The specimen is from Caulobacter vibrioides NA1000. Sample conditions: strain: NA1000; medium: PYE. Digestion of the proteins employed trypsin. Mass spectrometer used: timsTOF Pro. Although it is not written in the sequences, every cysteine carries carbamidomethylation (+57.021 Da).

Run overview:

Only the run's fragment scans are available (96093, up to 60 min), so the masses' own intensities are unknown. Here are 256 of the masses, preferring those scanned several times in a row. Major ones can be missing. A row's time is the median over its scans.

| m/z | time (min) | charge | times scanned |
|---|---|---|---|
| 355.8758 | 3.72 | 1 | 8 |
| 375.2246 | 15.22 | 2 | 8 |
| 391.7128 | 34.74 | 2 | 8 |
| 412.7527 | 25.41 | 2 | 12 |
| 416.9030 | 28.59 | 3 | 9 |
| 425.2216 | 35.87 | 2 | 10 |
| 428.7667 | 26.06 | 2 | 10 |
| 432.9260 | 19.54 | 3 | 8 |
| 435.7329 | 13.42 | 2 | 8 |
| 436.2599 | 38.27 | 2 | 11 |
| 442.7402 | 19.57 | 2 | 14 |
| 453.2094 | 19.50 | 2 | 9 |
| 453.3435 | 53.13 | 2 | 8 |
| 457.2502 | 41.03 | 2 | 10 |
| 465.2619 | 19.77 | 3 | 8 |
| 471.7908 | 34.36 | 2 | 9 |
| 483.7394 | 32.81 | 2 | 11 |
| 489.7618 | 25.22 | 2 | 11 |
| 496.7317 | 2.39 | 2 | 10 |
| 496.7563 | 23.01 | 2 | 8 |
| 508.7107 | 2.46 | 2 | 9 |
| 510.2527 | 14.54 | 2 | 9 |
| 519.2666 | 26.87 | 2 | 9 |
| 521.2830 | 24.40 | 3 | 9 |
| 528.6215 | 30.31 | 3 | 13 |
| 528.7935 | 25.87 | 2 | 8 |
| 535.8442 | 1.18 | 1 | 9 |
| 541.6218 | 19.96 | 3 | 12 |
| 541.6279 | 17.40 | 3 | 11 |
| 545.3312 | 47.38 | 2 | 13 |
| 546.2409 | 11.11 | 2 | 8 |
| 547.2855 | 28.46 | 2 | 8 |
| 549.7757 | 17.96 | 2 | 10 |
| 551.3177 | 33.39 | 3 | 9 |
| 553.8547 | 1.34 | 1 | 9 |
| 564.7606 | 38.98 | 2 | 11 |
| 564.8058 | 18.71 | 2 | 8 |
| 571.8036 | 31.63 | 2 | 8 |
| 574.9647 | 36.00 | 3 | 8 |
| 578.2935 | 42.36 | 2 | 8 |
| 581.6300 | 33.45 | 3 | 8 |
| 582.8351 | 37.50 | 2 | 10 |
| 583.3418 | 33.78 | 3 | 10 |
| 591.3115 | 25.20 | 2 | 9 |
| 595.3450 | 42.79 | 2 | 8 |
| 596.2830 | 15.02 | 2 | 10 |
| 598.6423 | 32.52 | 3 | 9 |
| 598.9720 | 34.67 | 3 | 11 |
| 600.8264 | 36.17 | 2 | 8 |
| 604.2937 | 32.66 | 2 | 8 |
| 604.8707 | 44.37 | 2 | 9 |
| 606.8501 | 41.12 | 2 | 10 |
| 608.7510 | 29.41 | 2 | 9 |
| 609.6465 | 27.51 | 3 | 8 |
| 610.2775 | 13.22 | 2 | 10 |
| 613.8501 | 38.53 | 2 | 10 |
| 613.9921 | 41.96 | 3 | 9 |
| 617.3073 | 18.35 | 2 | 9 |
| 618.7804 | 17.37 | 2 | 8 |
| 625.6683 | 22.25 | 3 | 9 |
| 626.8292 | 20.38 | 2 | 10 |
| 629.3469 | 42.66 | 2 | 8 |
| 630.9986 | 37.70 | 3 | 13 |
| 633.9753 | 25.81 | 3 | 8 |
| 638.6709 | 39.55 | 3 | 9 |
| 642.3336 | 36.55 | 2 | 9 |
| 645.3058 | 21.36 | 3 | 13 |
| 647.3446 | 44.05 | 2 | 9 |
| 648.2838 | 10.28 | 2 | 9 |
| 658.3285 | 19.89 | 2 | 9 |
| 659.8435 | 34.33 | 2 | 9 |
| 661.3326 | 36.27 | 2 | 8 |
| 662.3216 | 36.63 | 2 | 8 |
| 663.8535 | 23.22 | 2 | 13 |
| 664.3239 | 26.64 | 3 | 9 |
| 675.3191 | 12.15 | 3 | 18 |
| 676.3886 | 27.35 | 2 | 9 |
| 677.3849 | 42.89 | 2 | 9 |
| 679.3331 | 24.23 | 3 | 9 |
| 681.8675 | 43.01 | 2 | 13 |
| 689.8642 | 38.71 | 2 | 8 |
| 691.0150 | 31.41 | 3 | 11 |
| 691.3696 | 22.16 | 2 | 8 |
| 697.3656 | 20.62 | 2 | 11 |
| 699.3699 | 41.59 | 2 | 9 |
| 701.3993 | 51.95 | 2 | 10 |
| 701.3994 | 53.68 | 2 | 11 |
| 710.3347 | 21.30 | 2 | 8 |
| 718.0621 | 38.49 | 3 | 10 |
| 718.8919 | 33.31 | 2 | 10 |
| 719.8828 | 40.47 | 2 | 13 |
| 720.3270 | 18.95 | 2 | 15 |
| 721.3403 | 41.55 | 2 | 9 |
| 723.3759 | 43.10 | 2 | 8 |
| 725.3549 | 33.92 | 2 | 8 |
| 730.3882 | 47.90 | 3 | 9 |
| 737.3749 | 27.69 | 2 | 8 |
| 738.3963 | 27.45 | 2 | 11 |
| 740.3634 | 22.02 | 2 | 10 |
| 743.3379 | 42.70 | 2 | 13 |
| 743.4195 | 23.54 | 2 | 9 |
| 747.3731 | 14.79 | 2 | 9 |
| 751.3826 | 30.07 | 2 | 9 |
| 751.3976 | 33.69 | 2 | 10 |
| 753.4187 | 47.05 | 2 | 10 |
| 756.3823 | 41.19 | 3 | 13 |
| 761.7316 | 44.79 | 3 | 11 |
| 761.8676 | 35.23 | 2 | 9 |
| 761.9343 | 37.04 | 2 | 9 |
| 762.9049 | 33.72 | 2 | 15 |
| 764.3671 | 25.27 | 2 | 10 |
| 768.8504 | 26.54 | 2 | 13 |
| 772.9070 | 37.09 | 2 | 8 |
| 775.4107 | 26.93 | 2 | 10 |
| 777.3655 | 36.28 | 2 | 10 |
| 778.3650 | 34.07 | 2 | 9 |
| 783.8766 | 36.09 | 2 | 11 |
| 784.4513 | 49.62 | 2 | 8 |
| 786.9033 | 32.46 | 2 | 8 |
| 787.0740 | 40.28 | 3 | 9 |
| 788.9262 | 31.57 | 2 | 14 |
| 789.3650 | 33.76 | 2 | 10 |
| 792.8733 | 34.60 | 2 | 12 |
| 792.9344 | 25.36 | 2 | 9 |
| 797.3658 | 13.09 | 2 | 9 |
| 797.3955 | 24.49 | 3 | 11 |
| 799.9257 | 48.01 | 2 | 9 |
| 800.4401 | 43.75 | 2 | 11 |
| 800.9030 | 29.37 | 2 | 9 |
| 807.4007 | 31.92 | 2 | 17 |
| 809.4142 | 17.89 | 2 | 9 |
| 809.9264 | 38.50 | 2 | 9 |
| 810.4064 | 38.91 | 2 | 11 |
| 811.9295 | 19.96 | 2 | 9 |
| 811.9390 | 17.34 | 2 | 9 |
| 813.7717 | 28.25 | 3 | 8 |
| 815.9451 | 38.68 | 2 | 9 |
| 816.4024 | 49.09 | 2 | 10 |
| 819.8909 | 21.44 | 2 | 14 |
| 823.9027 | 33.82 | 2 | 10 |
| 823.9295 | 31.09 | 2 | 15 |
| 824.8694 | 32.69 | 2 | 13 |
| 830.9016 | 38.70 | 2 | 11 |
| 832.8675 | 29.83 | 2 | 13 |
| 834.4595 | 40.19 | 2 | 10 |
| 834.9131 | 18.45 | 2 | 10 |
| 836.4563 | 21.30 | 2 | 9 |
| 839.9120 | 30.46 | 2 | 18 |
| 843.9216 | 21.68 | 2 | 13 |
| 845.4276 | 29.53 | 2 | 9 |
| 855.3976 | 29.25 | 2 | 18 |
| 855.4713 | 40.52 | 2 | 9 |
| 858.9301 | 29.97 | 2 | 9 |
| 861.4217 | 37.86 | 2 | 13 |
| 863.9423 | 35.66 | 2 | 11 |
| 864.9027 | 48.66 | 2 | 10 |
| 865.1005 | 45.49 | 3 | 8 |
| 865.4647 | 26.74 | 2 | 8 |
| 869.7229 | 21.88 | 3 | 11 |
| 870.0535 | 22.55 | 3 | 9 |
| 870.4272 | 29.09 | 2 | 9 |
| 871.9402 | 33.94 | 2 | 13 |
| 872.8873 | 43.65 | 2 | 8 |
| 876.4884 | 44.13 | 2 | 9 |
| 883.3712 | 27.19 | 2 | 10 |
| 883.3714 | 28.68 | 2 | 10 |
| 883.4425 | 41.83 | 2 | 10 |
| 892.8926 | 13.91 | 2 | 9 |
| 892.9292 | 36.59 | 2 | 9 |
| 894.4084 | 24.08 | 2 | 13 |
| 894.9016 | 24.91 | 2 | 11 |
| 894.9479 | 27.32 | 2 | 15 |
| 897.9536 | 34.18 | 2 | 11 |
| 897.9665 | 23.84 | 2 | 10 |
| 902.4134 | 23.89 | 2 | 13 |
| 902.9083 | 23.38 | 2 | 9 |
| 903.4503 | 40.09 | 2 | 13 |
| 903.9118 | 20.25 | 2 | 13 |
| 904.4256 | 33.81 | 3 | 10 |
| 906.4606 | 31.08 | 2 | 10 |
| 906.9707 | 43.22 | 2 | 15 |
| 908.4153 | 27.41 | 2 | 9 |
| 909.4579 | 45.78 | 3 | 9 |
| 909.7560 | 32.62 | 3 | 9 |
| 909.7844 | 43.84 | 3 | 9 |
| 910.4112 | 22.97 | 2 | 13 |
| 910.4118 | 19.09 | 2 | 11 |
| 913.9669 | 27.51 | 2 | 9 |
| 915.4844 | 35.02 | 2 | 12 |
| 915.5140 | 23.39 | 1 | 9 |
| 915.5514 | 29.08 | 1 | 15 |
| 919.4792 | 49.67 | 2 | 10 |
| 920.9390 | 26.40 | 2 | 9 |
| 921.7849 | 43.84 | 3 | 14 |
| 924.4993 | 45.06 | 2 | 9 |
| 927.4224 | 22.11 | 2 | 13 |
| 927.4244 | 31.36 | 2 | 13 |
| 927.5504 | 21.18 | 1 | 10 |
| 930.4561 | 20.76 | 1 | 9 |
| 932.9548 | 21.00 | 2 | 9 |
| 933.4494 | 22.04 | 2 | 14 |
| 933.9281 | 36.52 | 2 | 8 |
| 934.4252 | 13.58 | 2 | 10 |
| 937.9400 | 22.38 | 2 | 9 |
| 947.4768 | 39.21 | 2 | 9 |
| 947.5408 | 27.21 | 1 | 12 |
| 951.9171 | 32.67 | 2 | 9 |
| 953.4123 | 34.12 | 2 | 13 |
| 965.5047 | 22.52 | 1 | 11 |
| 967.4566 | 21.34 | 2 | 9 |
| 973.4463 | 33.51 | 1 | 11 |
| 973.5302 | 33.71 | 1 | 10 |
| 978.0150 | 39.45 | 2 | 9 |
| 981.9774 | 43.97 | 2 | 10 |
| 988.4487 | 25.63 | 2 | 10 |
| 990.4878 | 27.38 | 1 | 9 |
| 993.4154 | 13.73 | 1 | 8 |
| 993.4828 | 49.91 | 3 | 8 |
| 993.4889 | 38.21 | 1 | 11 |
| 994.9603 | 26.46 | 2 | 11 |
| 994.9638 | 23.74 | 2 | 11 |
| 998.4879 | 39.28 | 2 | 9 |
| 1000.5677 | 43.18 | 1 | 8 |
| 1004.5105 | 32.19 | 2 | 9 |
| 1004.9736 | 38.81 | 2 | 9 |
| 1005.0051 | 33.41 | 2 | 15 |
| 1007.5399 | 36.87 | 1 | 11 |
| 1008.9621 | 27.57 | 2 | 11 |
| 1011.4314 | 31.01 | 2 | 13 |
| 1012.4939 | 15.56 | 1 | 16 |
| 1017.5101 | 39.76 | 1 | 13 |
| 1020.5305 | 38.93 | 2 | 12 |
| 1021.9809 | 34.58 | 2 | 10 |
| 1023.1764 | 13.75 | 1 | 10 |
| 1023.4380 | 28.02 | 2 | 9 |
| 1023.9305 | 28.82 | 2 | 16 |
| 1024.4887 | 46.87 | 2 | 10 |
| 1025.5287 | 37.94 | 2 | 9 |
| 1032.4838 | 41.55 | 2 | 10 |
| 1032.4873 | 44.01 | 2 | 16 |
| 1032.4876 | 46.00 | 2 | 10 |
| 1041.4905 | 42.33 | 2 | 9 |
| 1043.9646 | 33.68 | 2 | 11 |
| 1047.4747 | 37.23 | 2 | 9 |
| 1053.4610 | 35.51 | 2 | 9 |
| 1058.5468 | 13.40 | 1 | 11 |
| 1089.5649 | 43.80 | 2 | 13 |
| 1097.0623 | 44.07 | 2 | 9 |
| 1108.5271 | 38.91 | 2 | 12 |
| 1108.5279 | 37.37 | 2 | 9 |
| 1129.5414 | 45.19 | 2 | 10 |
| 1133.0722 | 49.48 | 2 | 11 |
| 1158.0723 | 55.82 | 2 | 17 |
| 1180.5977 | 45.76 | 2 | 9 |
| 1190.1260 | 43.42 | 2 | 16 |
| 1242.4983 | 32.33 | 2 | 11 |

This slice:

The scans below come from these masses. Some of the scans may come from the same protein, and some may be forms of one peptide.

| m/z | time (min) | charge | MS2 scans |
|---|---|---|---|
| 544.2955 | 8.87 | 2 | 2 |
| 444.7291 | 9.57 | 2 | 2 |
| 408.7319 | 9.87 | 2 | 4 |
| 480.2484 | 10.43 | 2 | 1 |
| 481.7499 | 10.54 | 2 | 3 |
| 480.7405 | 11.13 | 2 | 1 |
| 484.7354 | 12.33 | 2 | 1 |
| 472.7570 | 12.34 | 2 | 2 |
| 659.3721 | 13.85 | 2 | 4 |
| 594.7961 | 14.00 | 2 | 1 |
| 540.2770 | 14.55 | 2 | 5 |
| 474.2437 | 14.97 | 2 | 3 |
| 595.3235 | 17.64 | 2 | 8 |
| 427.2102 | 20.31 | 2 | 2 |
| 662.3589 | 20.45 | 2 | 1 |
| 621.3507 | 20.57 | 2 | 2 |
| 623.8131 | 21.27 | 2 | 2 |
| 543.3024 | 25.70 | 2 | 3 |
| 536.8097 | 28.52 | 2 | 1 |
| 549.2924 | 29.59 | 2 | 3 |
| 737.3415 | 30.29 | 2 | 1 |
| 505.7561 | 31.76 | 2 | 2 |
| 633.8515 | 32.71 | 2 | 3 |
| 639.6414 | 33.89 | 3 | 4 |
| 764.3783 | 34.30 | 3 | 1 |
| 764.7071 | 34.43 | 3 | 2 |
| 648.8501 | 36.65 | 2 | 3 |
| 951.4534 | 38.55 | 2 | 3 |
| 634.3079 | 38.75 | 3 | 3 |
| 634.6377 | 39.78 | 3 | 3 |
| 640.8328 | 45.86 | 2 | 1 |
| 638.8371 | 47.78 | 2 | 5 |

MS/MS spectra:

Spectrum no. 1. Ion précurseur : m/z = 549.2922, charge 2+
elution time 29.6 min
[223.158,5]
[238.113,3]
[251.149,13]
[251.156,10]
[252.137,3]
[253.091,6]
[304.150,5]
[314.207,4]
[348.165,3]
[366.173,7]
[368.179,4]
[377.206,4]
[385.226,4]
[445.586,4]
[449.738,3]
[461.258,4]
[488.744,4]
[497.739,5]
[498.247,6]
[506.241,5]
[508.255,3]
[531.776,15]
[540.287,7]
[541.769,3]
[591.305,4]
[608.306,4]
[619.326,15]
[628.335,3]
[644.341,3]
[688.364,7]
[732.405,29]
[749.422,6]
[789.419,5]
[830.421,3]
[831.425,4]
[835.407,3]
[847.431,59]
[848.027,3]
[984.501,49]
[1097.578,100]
Top candidate: LHDLIEMAR
Confidence: 99%
Also possible: nothing close
Ion assignments:
223.158,a2+
251.149,b2+
253.091,internal-HD
348.165,b3-H2O+
366.173,b3+
461.258,b4-H2O+
506.241,y4+
540.287,precursor-H2O++
619.326,y5+
732.405,y6+
830.421,y7-NH3+
847.431,y7+
984.501,y8+
1097.578,precursor+

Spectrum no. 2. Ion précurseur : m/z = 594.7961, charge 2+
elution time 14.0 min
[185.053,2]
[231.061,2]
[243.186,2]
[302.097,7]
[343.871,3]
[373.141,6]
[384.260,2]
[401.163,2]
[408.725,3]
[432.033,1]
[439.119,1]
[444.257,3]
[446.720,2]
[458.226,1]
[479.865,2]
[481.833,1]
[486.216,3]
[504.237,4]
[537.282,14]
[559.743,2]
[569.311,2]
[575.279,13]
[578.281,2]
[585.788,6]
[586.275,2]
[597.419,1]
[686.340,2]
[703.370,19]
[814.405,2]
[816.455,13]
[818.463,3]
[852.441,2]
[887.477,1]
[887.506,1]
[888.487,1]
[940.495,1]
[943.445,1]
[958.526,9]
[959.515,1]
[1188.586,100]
Top candidate: DDAALKAEAER
Confidence: 99%
Also possible: nothing close
Ion assignments:
231.061,b2+
302.097,b3+
373.141,b4+
384.260,internal-AALK
401.163,internal-AEAE
408.725,y7++
444.257,y8++
458.226,a5+
486.216,b5+
504.237,y4+
537.282,y10++
575.279,y5+
585.788,precursor-H2O++
586.275,precursor-NH3++
686.340,y6-NH3+
703.370,y6+
814.405,b8+
816.455,y7+
887.506,y8+
958.526,y9+
1188.586,precursor+

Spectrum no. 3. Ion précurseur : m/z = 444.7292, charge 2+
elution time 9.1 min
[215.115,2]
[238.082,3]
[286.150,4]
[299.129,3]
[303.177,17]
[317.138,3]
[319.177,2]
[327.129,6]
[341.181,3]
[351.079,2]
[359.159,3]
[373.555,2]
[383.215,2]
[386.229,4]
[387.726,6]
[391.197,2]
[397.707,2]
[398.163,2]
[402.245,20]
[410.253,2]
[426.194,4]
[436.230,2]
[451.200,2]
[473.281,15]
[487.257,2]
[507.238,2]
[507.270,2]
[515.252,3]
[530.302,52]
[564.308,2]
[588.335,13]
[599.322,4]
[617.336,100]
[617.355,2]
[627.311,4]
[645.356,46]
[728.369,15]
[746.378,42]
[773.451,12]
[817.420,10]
Top candidate: AAESGAVAGR
Confidence: 99%
Also possible: nothing close
Ion assignments:
215.115,y2-NH3+
286.150,y3-NH3+
303.177,y3+
359.159,b4+
398.163,b5-H2O+
402.245,y4+
473.281,y5+
530.302,y6+
599.322,y7-H2O+
617.336,y7+
728.369,y8-H2O+
746.378,y8+
817.420,y9+

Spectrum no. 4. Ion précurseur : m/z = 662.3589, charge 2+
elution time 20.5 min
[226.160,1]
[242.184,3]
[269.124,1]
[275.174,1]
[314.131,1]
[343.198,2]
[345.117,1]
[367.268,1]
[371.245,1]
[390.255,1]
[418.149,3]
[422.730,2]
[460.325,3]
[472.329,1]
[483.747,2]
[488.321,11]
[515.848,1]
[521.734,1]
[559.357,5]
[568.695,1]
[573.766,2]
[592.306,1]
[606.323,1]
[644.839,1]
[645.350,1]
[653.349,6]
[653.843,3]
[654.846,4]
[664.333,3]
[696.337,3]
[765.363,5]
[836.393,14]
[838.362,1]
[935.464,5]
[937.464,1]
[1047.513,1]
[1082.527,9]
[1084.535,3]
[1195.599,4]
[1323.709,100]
Top candidate: KLFVACTTGAGAK
Confidence: 99%
Also possible: nothing close
Ion assignments:
242.184,b2+
275.174,y3+
371.245,b3-H2O+
460.325,a4+
488.321,b4+
559.357,b5+
653.349,precursor-H2O++
653.843,precursor-NH3++
765.363,y8+
836.393,y9+
935.464,y10+
1082.527,y11+
1195.599,y12+
1323.709,precursor+

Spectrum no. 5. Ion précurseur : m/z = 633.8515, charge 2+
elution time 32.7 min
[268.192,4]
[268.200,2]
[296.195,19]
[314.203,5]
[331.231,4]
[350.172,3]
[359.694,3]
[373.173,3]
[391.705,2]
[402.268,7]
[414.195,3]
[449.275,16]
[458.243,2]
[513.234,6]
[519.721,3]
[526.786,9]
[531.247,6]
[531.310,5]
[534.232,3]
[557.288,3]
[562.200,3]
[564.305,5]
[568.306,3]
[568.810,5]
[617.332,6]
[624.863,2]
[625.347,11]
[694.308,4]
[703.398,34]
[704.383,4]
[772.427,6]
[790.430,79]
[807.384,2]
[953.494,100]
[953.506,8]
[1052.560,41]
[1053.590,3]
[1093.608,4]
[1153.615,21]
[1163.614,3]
Top candidate: LTVYSATEAAIK
Confidence: 99%
Also possible: nothing close
Ion assignments:
296.195,b3-H2O+
314.203,b3+
331.231,y3+
350.172,internal-VYS
373.173,internal-ATEA
402.268,y4+
526.786,y10++
531.310,y5+
564.305,b5+
568.306,y11-H2O++
617.332,b6-H2O+
625.347,precursor-NH3++
703.398,y7+
772.427,y8-H2O+
790.430,y8+
953.494,y9+
1052.560,y10+
1153.615,y11+

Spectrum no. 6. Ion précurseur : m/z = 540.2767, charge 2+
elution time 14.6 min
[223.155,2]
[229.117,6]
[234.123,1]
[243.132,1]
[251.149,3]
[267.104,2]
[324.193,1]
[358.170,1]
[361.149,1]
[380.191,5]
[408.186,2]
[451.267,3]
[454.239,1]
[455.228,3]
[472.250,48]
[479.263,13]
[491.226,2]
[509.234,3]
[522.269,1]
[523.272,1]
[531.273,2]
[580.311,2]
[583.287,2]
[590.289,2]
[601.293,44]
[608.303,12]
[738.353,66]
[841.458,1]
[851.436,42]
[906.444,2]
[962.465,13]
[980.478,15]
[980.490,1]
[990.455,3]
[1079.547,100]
Top candidate: VEIHEPAER
Confidence: 99%
Also possible: nothing close
Ion assignments:
223.155,internal-IH-CO
229.117,b2+
243.132,internal-EI
251.149,internal-IH
324.193,b3-H2O+
358.170,y3-NH3+
380.191,internal-EIH
451.267,a4+
454.239,y4-H2O+
455.228,y4-NH3+
472.250,y4+
479.263,b4+
509.234,internal-EIHE
531.273,precursor-H2O++
580.311,a5+
583.287,y5-H2O+
590.289,b5-H2O+
601.293,y5+
608.303,b5+
738.353,y6+
851.436,y7+
962.465,y8-H2O+
980.478,y8+
1079.547,precursor+

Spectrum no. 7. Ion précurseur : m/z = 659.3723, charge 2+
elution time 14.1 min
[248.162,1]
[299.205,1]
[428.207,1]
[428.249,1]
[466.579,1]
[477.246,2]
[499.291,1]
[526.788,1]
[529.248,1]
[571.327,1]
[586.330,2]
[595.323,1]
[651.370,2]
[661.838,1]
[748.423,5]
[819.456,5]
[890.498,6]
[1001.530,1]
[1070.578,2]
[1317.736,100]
Top candidate: KAVEAAGGSVTVTK
Confidence: 99%
Also possible: nothing close
Ion assignments:
248.162,y2+
299.205,b3+
428.249,b4+
499.291,b5+
526.788,b12-H2O++
586.330,b13++
595.323,y13++
748.423,y8+
819.456,y9+
890.498,y10+
1001.530,y11-H2O+
1070.578,b12+
1317.736,precursor+

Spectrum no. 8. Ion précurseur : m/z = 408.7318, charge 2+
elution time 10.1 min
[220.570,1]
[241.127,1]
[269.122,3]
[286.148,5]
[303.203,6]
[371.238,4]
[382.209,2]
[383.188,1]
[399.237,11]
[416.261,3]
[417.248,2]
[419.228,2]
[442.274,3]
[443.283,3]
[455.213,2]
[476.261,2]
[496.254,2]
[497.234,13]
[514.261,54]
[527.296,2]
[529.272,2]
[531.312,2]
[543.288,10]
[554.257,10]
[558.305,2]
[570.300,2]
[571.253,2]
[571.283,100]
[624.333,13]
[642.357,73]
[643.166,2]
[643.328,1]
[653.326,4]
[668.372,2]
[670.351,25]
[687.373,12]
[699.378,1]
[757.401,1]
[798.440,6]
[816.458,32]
Top candidate: RELDGVK
Confidence: 99%
Also possible: nothing close
Ion assignments:
269.122,b2-NH3+
286.148,b2+
303.203,y3+
371.238,a3+
382.209,b3-NH3+
399.237,b3+
496.254,b4-H2O+
497.234,b4-NH3+
514.261,b4+
531.312,y5+
543.288,a5+
554.257,b5-NH3+
571.283,b5+
642.357,a6+
643.328,y6-NH3+
653.326,b6-NH3+
670.351,b6+
816.458,precursor+

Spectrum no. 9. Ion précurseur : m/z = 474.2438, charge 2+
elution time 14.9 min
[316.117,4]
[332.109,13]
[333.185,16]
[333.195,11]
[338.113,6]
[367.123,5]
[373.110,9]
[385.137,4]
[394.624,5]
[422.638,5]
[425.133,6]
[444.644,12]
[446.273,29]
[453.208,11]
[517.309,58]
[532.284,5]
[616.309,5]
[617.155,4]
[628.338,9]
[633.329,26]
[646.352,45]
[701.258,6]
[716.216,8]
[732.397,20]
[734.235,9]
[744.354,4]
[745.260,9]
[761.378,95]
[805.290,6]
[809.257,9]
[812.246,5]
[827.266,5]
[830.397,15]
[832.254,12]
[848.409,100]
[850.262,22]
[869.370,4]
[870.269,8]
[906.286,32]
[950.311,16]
Top candidate: VSDEALSAR
Confidence: 99%
Also possible: nothing close
Ion assignments:
332.109,internal-SDE
333.185,y3+
446.273,y4+
517.309,y5+
628.338,y6-H2O+
646.352,y6+
744.354,y7-NH3+
761.378,y7+
830.397,y8-H2O+
848.409,y8+

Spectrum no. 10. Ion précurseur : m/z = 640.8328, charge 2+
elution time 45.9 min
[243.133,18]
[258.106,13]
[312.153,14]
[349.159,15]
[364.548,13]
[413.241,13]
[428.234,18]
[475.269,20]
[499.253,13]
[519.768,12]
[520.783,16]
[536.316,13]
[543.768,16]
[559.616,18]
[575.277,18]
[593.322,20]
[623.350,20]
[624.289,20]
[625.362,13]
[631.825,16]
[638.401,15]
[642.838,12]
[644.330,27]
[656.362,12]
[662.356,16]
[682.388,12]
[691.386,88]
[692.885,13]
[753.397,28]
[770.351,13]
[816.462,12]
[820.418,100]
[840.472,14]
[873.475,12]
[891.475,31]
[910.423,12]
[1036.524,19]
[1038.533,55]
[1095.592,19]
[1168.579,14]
Top candidate: LEFAEVNLW[Trp->Kynurenin]R
Confidence: 35%
Also possible: nothing close
Ion assignments:
243.133,b2+
519.768,y8++
575.277,y9-H2O++
631.825,precursor-H2O++
691.386,y5+
820.418,y6+
891.475,y7+
1038.533,y8+

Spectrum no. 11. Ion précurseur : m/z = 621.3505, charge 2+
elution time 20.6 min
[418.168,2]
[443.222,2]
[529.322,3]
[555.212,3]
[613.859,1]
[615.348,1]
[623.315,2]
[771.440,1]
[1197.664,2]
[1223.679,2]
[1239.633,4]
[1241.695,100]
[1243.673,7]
Top candidate: TGAQLLETPRR
Confidence: 60%
Also possible: nothing close
Ion assignments:
529.322,y4+
771.440,y6+
1241.695,precursor+

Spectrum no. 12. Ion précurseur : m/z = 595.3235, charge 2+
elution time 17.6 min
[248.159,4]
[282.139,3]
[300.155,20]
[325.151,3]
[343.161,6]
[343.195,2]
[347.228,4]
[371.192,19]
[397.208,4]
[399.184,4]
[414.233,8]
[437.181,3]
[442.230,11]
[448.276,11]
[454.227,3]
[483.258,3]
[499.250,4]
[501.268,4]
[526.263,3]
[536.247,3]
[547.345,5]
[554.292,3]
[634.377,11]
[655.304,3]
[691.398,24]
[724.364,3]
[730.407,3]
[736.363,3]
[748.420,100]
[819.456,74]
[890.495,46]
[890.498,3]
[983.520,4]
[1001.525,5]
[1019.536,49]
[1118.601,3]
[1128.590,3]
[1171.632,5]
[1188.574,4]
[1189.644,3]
Relative to scan 7, the neutral mass is about 128.10 Da lighter. Shared peaks include that scan's y2+, y8+, y9+ and y10+. Shifted by that mass: that scan's b4+ to 300.155 (b3+ here), b5+ to 371.192 (b4+ here).
Top candidate: AVEAAGGSVTVTK
Confidence: 99%
Also possible: nothing close
Ion assignments:
248.159,y2+
300.155,b3+
343.195,a4+
347.228,y3+
371.192,b4+
414.233,a5+
442.230,b5+
448.276,y4+
499.250,b6+
501.268,y11-H2O++
547.345,y5+
634.377,y6+
691.398,y7+
724.364,b9-H2O+
730.407,y8-H2O+
748.420,y8+
819.456,y9+
890.495,y10+
1001.525,y11-H2O+
1019.536,y11+
1118.601,y12+
1189.644,precursor+

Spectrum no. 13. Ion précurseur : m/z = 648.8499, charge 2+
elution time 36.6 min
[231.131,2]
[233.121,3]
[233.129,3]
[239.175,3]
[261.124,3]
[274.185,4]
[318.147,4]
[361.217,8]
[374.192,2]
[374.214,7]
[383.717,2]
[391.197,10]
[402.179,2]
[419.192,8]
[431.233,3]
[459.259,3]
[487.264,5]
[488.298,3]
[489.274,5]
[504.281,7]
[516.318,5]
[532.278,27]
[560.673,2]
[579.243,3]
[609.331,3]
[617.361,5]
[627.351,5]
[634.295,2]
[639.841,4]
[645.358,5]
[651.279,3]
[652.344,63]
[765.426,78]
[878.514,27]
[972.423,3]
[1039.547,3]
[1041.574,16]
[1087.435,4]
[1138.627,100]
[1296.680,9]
Top candidate: TGPYLLYQSVR
Confidence: 99%
Also possible: nothing close
Ion assignments:
233.129,internal-PY-CO
261.124,internal-PY
274.185,y2+
318.147,internal-GPY
361.217,y3+
374.214,y6-H2O++
391.197,a4+
419.192,b4+
431.233,internal-GPYL
489.274,y4+
504.281,a5+
532.278,b5+
627.351,b6-H2O+
639.841,precursor-H2O++
645.358,b6+
652.344,y5+
765.426,y6+
878.514,y7+
1041.574,y8+
1138.627,y9+

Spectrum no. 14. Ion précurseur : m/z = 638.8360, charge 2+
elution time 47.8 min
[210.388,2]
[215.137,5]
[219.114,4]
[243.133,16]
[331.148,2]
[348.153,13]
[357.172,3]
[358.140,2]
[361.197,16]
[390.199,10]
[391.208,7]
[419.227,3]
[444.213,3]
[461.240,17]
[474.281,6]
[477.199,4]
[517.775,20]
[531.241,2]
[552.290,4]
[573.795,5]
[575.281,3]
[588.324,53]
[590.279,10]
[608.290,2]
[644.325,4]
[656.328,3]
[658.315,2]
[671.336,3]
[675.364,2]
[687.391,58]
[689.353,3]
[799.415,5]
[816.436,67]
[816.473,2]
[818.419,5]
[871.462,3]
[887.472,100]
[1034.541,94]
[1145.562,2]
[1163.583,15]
Top candidate: LEFAEVNLWR
Confidence: 99%
Also possible: nothing close
Ion assignments:
215.137,a2+
219.114,internal-FA
243.133,b2+
348.153,internal-EFA
361.197,y2+
390.199,b3+
461.240,b4+
474.281,y3+
477.199,internal-EFAE
517.775,y8++
588.324,y4+
590.279,b5+
671.336,b6-H2O+
687.391,y5+
689.353,b6+
799.415,y6-NH3+
816.436,y6+
887.472,y7+
1034.541,y8+
1145.562,y9-H2O+
1163.583,y9+

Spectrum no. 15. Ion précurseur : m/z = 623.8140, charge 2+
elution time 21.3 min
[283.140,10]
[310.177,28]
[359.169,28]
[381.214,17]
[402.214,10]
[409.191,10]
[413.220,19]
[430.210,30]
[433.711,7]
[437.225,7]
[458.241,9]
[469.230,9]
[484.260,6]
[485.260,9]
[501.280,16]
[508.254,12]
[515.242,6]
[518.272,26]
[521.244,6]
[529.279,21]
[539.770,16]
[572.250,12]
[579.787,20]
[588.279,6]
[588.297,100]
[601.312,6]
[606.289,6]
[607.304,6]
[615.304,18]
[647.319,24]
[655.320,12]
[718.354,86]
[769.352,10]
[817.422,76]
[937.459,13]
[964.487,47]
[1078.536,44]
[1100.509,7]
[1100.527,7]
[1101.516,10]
Top candidate: APNFVAEHAYK
Confidence: 99%
Also possible: nothing close
Ion assignments:
283.140,b3+
310.177,y2+
381.214,y3+
402.214,a4+
430.210,b4+
433.711,b8++
458.241,internal-PNFV
469.230,b9++
501.280,a5+
518.272,y4+
529.279,b5+
539.770,y9++
579.787,y10-NH3++
588.297,y10++
615.304,precursor-NH3++
647.319,y5+
718.354,y6+
817.422,y7+
937.459,b9+
964.487,y8+
1078.536,y9+
1100.509,b10+

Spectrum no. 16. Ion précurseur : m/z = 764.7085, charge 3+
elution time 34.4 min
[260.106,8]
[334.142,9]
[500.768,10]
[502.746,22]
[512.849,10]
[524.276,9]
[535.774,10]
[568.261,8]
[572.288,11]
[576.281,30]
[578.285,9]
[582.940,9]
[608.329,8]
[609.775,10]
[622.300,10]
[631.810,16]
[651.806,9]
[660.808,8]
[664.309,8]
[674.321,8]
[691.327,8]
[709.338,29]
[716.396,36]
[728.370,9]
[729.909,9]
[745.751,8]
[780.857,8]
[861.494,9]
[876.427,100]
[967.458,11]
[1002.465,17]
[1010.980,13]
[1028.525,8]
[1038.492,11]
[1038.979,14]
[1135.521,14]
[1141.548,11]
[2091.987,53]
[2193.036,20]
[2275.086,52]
Top candidate: VTASDRPDLADFQCN[Deamidated]GALAAAK
Confidence: 80%
Also possible: nothing close
Ion assignments:
334.142,internal-ADF
502.746,y10++
576.281,y11++
660.808,y13-NH3++
674.321,y19+++
716.396,y8+
876.427,y9+
967.458,y18++
1002.465,b19++
1010.980,y19++
1141.548,b11+
2091.987,y20+
2193.036,y21+

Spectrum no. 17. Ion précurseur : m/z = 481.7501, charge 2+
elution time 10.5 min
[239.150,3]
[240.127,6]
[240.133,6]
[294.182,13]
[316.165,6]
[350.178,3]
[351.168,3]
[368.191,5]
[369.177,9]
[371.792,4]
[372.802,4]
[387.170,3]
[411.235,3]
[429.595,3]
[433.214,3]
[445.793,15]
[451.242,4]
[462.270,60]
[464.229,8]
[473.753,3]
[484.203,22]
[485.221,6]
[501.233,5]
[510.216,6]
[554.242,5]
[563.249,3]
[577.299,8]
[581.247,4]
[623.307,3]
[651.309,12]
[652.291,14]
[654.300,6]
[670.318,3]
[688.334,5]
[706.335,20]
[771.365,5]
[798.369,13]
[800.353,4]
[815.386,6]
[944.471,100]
Top candidate: QKEDPAFK
Confidence: 99%
Also possible: nothing close
Ion assignments:
239.150,b2-H2O+
240.133,b2-NH3+
294.182,y2+
316.165,internal-PAF
368.191,b3-H2O+
369.177,b3-NH3+
462.270,y4+
484.203,b4-NH3+
501.233,b4+
577.299,y5+
581.247,b5-NH3+
651.309,b6-H2O+
652.291,b6-NH3+
688.334,y6-H2O+
706.335,y6+
798.369,b7-H2O+

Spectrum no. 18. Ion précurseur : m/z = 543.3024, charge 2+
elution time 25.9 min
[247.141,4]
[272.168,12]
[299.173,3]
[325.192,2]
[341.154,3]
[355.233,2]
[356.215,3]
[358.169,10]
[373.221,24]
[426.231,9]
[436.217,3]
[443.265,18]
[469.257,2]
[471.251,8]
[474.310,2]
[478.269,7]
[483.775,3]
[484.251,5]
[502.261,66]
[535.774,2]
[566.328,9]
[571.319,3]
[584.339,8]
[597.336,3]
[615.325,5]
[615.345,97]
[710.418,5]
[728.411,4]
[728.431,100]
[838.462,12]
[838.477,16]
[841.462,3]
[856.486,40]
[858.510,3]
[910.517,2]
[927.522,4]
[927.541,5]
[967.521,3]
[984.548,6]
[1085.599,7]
Top candidate: TGAQLLETPR
Confidence: 99%
Also possible: nothing close
Ion assignments:
272.168,y2+
299.173,y5-H2O++
355.233,internal-QLL
356.215,internal-LLE
358.169,b4+
373.221,y3+
471.251,b5+
483.775,y9-H2O++
484.251,y4-H2O+
502.261,y4+
566.328,b6-H2O+
584.339,b6+
597.336,y5-H2O+
615.345,y5+
710.418,y6-H2O+
728.431,y6+
838.477,y7-H2O+
856.486,y7+
910.517,y8-NH3+
927.522,y8+
967.521,y9-NH3+
984.548,y9+
1085.599,precursor+

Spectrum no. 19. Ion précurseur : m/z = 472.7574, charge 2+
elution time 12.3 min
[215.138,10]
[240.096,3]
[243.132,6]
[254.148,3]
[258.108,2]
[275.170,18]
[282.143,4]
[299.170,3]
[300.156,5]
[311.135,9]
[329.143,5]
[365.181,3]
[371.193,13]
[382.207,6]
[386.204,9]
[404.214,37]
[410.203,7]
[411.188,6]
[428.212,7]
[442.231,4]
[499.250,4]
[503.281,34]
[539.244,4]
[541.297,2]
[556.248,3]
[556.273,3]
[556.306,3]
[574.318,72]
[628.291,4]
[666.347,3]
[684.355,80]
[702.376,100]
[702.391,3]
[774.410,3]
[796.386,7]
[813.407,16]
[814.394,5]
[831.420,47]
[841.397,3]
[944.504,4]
Top candidate: LEQAVEAGK
Confidence: 99%
Also possible: nothing close
Ion assignments:
215.138,a2+
240.096,internal-EQ-H2O
243.132,b2+
258.108,internal-EQ
275.170,y3+
282.143,internal-AVE-H2O
299.170,internal-QAV
300.156,internal-AVE
311.135,internal-EQA-H2O
329.143,internal-EQA
371.193,b3+
386.204,y4-H2O+
404.214,y4+
428.212,internal-EQAV
442.231,b4+
503.281,y5+
541.297,b5+
556.306,y6-H2O+
574.318,y6+
702.376,y7+
813.407,y8-H2O+
814.394,y8-NH3+
831.420,y8+
944.504,precursor+

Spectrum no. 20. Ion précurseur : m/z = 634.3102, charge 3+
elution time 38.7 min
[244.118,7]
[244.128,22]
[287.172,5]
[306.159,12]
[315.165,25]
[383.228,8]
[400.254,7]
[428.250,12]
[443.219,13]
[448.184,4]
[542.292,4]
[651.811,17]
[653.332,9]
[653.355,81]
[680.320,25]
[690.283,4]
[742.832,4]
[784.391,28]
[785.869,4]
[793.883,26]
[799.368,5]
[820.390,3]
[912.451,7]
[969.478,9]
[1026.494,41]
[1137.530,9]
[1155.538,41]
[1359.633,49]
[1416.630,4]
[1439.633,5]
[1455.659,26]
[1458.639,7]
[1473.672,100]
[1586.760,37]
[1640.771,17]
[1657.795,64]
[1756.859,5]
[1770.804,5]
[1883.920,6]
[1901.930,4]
Top candidate: SGVAINGFEGGQMPLHMR
Confidence: 99%
Also possible: nothing close
Ion assignments:
244.128,b3+
287.172,a4+
306.159,y2+
315.165,b4+
400.254,a5+
428.250,b5+
443.219,y3+
448.184,internal-NGFE
542.292,b6+
651.811,y11++
653.355,y5+
680.320,y12++
784.391,y6+
793.883,y14++
820.390,y15-H2O++
912.451,y7+
969.478,y8+
1026.494,y9+
1137.530,y10-H2O+
1155.538,y10+
1359.633,y12+
1455.659,y13-H2O+
1473.672,y13+
1586.760,y14+
1640.771,y15-NH3+
1657.795,y15+
1756.859,y16+

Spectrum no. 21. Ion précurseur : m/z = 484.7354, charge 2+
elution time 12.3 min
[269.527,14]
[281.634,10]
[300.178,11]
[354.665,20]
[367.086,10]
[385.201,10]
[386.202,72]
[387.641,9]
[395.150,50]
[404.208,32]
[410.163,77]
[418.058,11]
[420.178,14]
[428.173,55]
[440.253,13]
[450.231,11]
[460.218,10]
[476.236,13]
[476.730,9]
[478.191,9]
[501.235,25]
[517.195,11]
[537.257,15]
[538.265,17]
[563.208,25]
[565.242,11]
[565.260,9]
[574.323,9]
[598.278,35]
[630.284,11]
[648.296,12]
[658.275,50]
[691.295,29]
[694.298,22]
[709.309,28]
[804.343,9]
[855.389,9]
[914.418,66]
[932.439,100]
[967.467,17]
Top candidate: no peptide assigned

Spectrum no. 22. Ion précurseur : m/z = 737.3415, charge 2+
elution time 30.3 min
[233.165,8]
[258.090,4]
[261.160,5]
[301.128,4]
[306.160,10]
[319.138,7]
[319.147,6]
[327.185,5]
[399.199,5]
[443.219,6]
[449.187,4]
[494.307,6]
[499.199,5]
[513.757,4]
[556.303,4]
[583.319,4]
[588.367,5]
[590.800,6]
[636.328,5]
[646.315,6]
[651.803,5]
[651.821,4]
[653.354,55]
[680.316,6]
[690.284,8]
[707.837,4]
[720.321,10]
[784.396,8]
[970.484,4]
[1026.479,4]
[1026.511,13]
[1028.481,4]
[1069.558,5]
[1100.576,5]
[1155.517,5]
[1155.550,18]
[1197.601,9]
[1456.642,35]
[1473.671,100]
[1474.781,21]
Relative to scan 20, this peptide measures about 427.24 Da lighter. Shared peaks include scan 20's y2+, y3+, y5+, y6+, y9+, y10+, y11++ and y12++.
Top candidate: NGFEGGQMPLHMR
Confidence: 99%
Also possible: nothing close
Ion assignments:
301.128,b3-H2O+
306.160,y2+
319.138,b3+
443.219,y3+
513.757,y9++
556.303,y4+
636.328,y5-NH3+
651.803,y11++
653.354,y5+
680.316,y12++
690.284,b7+
784.396,y6+
1026.511,y9+
1155.550,y10+
1473.671,precursor+

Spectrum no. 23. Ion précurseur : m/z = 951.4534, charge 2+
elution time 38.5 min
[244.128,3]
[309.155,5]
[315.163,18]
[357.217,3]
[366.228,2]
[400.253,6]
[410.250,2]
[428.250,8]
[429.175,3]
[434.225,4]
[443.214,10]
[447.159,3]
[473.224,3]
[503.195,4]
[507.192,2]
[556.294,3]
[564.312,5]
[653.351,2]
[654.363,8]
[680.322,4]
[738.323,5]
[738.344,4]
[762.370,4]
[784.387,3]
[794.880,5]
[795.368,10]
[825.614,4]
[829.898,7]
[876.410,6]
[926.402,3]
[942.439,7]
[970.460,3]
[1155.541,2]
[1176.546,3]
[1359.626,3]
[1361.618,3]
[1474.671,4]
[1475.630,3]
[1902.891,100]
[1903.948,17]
Compared with scan 20, this peptide measures about 0.98 Da heavier. Shared peaks include scan 20's b4+, b5+, y3+, y5+, y6+, y10+, y12+ and y12++. Moved by the same mass: scan 20's y13+ to 1474.671.
Top candidate: SGVAIN[Deamidated]GFEGGQMPLHMR
Confidence: 99%
Also possible: nothing close
Ion assignments:
244.128,b3+
315.163,b4+
400.253,a5+
428.250,b5+
443.214,y3+
556.294,y4+
653.351,y5+
680.322,y12++
784.387,y6+
829.898,y15++
876.410,b9+
942.439,precursor-H2O++
1155.541,y10+
1359.626,y12+
1474.671,y13+

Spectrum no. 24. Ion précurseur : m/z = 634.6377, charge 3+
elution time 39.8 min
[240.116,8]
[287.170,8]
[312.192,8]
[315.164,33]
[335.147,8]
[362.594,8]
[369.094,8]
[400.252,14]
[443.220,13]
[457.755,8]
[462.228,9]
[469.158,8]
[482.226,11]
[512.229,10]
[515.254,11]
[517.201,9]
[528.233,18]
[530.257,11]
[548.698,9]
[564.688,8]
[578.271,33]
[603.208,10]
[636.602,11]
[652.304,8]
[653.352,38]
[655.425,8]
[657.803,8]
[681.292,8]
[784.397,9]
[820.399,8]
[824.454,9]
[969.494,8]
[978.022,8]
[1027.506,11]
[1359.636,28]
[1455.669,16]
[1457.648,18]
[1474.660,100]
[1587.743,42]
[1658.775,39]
The same neutral mass as scan 23, in a different charge state. The peaks in common include that scan's b4+, y3+, y5+, y6+, y12+ and y13+.
Top candidate: SGVAIN[Deamidated]GFEGGQMPLHMR
Confidence: 95%
Also possible: nothing close
Ion assignments:
287.170,a4+
315.164,b4+
443.220,y3+
578.271,y10++
653.352,y5+
784.397,y6+
969.494,y8+
1359.636,y12+
1457.648,y13-NH3+
1474.660,y13+
1587.743,y14+
1658.775,y15+

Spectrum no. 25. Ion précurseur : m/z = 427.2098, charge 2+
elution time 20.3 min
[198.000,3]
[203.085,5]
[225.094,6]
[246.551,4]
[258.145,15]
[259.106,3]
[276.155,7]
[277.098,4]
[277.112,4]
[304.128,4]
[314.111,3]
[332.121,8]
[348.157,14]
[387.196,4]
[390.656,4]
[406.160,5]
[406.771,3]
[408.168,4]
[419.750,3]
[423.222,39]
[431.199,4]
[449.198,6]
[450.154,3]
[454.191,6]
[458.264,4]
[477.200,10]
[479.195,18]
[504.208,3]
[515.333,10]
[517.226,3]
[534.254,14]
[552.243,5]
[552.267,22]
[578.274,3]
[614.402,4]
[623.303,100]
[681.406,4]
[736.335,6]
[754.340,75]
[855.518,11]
Top candidate: VMAEFEK
Confidence: 99%
Also possible: nothing close
Ion assignments:
203.085,internal-MA
258.145,y2-H2O+
276.155,y2+
348.157,internal-AEF
406.160,internal-EFE
423.222,y3+
431.199,b4+
477.200,internal-AEFE
479.195,internal-MAEF
534.254,y4-H2O+
552.267,y4+
578.274,b5+
623.303,y5+
736.335,y6-H2O+
754.340,y6+

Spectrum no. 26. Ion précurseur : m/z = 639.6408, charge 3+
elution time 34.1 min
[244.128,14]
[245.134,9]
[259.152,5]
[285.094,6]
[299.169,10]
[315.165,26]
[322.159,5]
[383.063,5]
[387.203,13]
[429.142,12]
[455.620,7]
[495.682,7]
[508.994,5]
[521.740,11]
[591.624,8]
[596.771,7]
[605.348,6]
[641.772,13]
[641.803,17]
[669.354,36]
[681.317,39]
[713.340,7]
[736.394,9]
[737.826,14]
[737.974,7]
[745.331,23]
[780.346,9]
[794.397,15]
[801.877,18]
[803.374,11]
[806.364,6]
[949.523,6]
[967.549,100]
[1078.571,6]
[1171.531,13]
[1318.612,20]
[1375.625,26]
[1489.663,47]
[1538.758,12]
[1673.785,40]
Relative to scan 20, the neutral mass is about 15.99 Da heavier. Recurring here: that scan's b3+ and b4+. Shifted by that mass: that scan's y2+ to 322.159, y5+ to 669.354, y10+ to 1171.531, y12+ to 1375.625, y13+ to 1489.663.
Top candidate: SGVAINGFEGGQMPLHM[Oxidation]R
Confidence: 98%
Also possible: nothing close
Ion assignments:
244.128,b3+
299.169,internal-AIN
315.165,b4+
322.159,y2+
521.740,y9++
591.624,y16+++
605.348,y5-CH4SO+
669.354,y5+
713.340,y13-CH4SO++
736.394,y6-CH4SO+
745.331,y13++
801.877,y14++
1171.531,y10+
1318.612,y11+
1375.625,y12+
1489.663,y13+
1538.758,y14-CH4SO+
1673.785,y15+

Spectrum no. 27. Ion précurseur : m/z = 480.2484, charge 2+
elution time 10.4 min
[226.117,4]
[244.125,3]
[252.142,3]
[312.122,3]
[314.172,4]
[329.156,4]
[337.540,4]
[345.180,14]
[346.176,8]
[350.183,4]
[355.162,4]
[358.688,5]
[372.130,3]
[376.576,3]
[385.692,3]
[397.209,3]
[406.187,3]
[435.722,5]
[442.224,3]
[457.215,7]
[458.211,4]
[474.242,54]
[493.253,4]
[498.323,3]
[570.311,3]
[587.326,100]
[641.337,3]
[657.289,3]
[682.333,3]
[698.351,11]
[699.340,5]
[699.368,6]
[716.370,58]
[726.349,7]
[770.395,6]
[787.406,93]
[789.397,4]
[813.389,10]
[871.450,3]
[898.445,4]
Top candidate: ATAELQNGR
Confidence: 99%
Also possible: nothing close
Ion assignments:
226.117,b3-H2O+
314.172,internal-AEL
329.156,y3-NH3+
355.162,b4-H2O+
358.688,y6++
385.692,y7-NH3++
435.722,y8-H2O++
457.215,y4-NH3+
474.242,y4+
587.326,y5+
698.351,y6-H2O+
699.340,y6-NH3+
716.370,y6+
787.406,y7+

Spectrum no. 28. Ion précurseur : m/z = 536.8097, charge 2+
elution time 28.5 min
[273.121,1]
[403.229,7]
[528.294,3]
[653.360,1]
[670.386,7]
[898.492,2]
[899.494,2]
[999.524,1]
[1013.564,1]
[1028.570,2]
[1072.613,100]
Top candidate: RITLADLDR
Confidence: 90%
Also possible: nothing close
Ion assignments:
273.121,y2-NH3+
403.229,y3+
528.294,precursor-NH3++
653.360,b6-NH3+
670.386,b6+
898.492,b8+
899.494,y8-NH3+
1072.613,precursor+

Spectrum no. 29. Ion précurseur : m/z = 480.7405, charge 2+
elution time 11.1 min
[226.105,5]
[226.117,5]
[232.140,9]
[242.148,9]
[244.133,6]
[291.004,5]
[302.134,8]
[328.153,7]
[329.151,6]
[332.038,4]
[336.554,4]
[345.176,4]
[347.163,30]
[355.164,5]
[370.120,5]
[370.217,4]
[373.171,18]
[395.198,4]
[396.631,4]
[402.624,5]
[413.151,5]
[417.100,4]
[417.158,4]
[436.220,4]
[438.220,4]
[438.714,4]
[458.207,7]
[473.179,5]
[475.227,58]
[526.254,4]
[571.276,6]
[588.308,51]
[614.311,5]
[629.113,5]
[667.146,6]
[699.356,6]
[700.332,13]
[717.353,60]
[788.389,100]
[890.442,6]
Compared with scan 27, the neutral mass is about 0.98 Da heavier. Shifted by that mass: that scan's y4+ to 475.227, y5+ to 588.308, y6+ to 717.353, y7+ to 788.389.
Top candidate: ATAELQN[Deamidated]GR
Confidence: 98%
Also possible: nothing close
Ion assignments:
226.117,b3-H2O+
232.140,y2+
242.148,internal-LQ
244.133,b3+
302.134,internal-TAE
345.176,a4+
347.163,y3+
355.164,b4-H2O+
373.171,b4+
436.220,y8-H2O++
475.227,y4+
571.276,y5-NH3+
588.308,y5+
614.311,b6+
700.332,y6-NH3+
717.353,y6+
788.389,y7+

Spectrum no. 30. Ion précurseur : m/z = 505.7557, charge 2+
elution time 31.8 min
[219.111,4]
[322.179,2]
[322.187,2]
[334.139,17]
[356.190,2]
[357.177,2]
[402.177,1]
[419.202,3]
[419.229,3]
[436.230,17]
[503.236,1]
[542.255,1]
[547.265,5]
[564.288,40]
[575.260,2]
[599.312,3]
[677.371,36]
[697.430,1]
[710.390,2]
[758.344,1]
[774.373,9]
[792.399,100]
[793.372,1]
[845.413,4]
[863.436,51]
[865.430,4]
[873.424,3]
Top candidate: FADLQNFR
Confidence: 99%
Also possible: nothing close
Ion assignments:
219.111,b2+
322.187,y2+
334.139,b3+
356.190,internal-LQN
357.177,internal-DLQ
419.202,y3-NH3+
436.230,y3+
547.265,y4-NH3+
564.288,y4+
677.371,y5+
792.399,y6+
863.436,y7+

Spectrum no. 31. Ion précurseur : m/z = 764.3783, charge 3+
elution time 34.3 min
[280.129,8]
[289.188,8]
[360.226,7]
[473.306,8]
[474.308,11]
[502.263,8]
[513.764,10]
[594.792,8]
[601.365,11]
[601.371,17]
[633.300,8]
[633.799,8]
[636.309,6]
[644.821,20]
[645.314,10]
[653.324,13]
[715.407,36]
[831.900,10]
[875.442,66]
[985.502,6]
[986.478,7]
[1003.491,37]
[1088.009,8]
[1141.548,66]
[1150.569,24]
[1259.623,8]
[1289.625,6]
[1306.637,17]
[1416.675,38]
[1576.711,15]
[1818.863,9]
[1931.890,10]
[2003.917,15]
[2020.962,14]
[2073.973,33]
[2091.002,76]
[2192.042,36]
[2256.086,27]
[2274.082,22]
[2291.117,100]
Top candidate: VTASDRPDLADFQCNGALAAAK
Confidence: 99%
Also possible: nothing close
Ion assignments:
289.188,y3+
360.226,y4+
473.306,y5+
502.263,y10++
513.764,b10++
601.365,y7+
633.300,y12++
633.799,y12++ 13C
636.309,b12-NH3++
644.821,b12++
715.407,y8+
875.442,y9+
986.478,y10-NH3+
1003.491,y10+
1088.009,y21-NH3++
1141.548,b11+
1150.569,y11+
1416.675,b13+
1576.711,b14+
1931.890,b18+
2073.973,b20+
2091.002,y20+
2192.042,y21+
2291.117,precursor+

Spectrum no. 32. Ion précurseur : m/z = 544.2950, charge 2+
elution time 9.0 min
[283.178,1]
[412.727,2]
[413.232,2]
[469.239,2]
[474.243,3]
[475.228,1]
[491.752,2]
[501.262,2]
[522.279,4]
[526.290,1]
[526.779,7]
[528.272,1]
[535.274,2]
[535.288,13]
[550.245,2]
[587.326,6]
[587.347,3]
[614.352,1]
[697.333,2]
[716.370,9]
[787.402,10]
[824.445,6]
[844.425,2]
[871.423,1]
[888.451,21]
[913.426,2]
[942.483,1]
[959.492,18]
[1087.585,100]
Against scan 27, this peptide measures about 128.09 Da heavier. Recurring here: that scan's y4+, y5+, y6+ and y7+.
Top candidate: KATAELQNGR
Confidence: 99%
Also possible: nothing close
Ion assignments:
283.178,b3-H2O+
474.243,y4+
501.262,b5+
535.288,precursor-H2O++
587.326,y5+
614.352,b6+
716.370,y6+
787.402,y7+
871.423,y8-NH3+
888.451,y8+
959.492,y9+
1087.585,precursor+

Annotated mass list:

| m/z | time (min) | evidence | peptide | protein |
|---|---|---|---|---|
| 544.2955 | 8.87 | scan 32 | KATAELQNGR | argS |
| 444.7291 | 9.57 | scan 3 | AAESGAVAGR | argS |
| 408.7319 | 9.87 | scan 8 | RELDGVK | rplO |
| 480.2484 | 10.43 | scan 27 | ATAELQNGR | argS |
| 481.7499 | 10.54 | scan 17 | QKEDPAFK | argS |
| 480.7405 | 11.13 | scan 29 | ATAELQN[Deamidated]GR | argS |
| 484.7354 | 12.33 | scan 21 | unknown | - |
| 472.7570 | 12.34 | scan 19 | LEQAVEAGK | rplO |
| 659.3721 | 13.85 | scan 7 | KAVEAAGGSVTVTK | rplO |
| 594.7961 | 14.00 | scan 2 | DDAALKAEAER | NAD(P)H-quinone reductase (A0A0H3C4P7) |
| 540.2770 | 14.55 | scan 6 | VEIHEPAER | argS |
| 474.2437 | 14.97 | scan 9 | VSDEALSAR | argS |
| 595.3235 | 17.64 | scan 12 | AVEAAGGSVTVTK | rplO |
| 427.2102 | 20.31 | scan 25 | VMAEFEK | argS |
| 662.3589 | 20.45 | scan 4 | KLFVACTTGAGAK | NAD(P)H-quinone reductase (A0A0H3C4P7) |
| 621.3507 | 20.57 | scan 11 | TGAQLLETPRR (uncertain) | argS, if the peptide is right |
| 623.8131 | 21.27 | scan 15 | APNFVAEHAYK | argS |
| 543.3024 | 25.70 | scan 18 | TGAQLLETPR | argS |
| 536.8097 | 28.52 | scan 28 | RITLADLDR | argS |
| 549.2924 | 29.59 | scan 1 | LHDLIEMAR | argS |
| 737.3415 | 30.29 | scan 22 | NGFEGGQMPLHMR | rplO |
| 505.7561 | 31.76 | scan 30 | FADLQNFR | argS |
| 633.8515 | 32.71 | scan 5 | LTVYSATEAAIK | rplO |
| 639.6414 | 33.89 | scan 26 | SGVAINGFEGGQMPLHM[Oxidation]R | rplO |
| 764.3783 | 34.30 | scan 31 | VTASDRPDLADFQCNGALAAAK | argS |
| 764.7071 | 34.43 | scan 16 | VTASDRPDLADFQCN[Deamidated]GALAAAK (uncertain) | argS, if the peptide is right |
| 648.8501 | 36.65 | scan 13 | TGPYLLYQSVR | argS |
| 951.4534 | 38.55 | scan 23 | SGVAIN[Deamidated]GFEGGQMPLHMR | rplO |
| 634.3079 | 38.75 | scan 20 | SGVAINGFEGGQMPLHMR | rplO |
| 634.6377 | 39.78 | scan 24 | SGVAIN[Deamidated]GFEGGQMPLHMR | rplO |
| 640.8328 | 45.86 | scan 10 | LEFAEVNLW[Trp->Kynurenin]R (only a guess) | rplO, if the peptide is right |
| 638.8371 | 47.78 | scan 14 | LEFAEVNLWR | rplO |

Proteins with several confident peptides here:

- Scans 1, 3, 6, 9, 13, 15, 17, 18, 25, 27, 28, 29, 30, 31 and 32: 14 peptides of Arginine--tRNA ligase (argS, B8H4W0). These scans cover residues 28-49, 87-95, 105-114, 203-218, 227-234, 239-248, 413-421, 456-463, 481-491, 499-517 and 538-548 of its 600 residues. Scans 11 and 16 may belong here too.
- Scans 2 and 4: 2 peptides of NAD(P)H-quinone reductase (CCNA_00205, A0A0H3C4P7). These scans cover residues 113-125 and 168-178 of its 193 residues.
- Scans 5, 7, 8, 12, 14, 19, 20, 22, 23, 24 and 26: 8 peptides of Large ribosomal subunit protein uL15 (rplO, B8H4F3). These scans cover residues 43-60, 72-90, 110-116 and 129-153 of its 161 residues. Scan 10 may belong here too.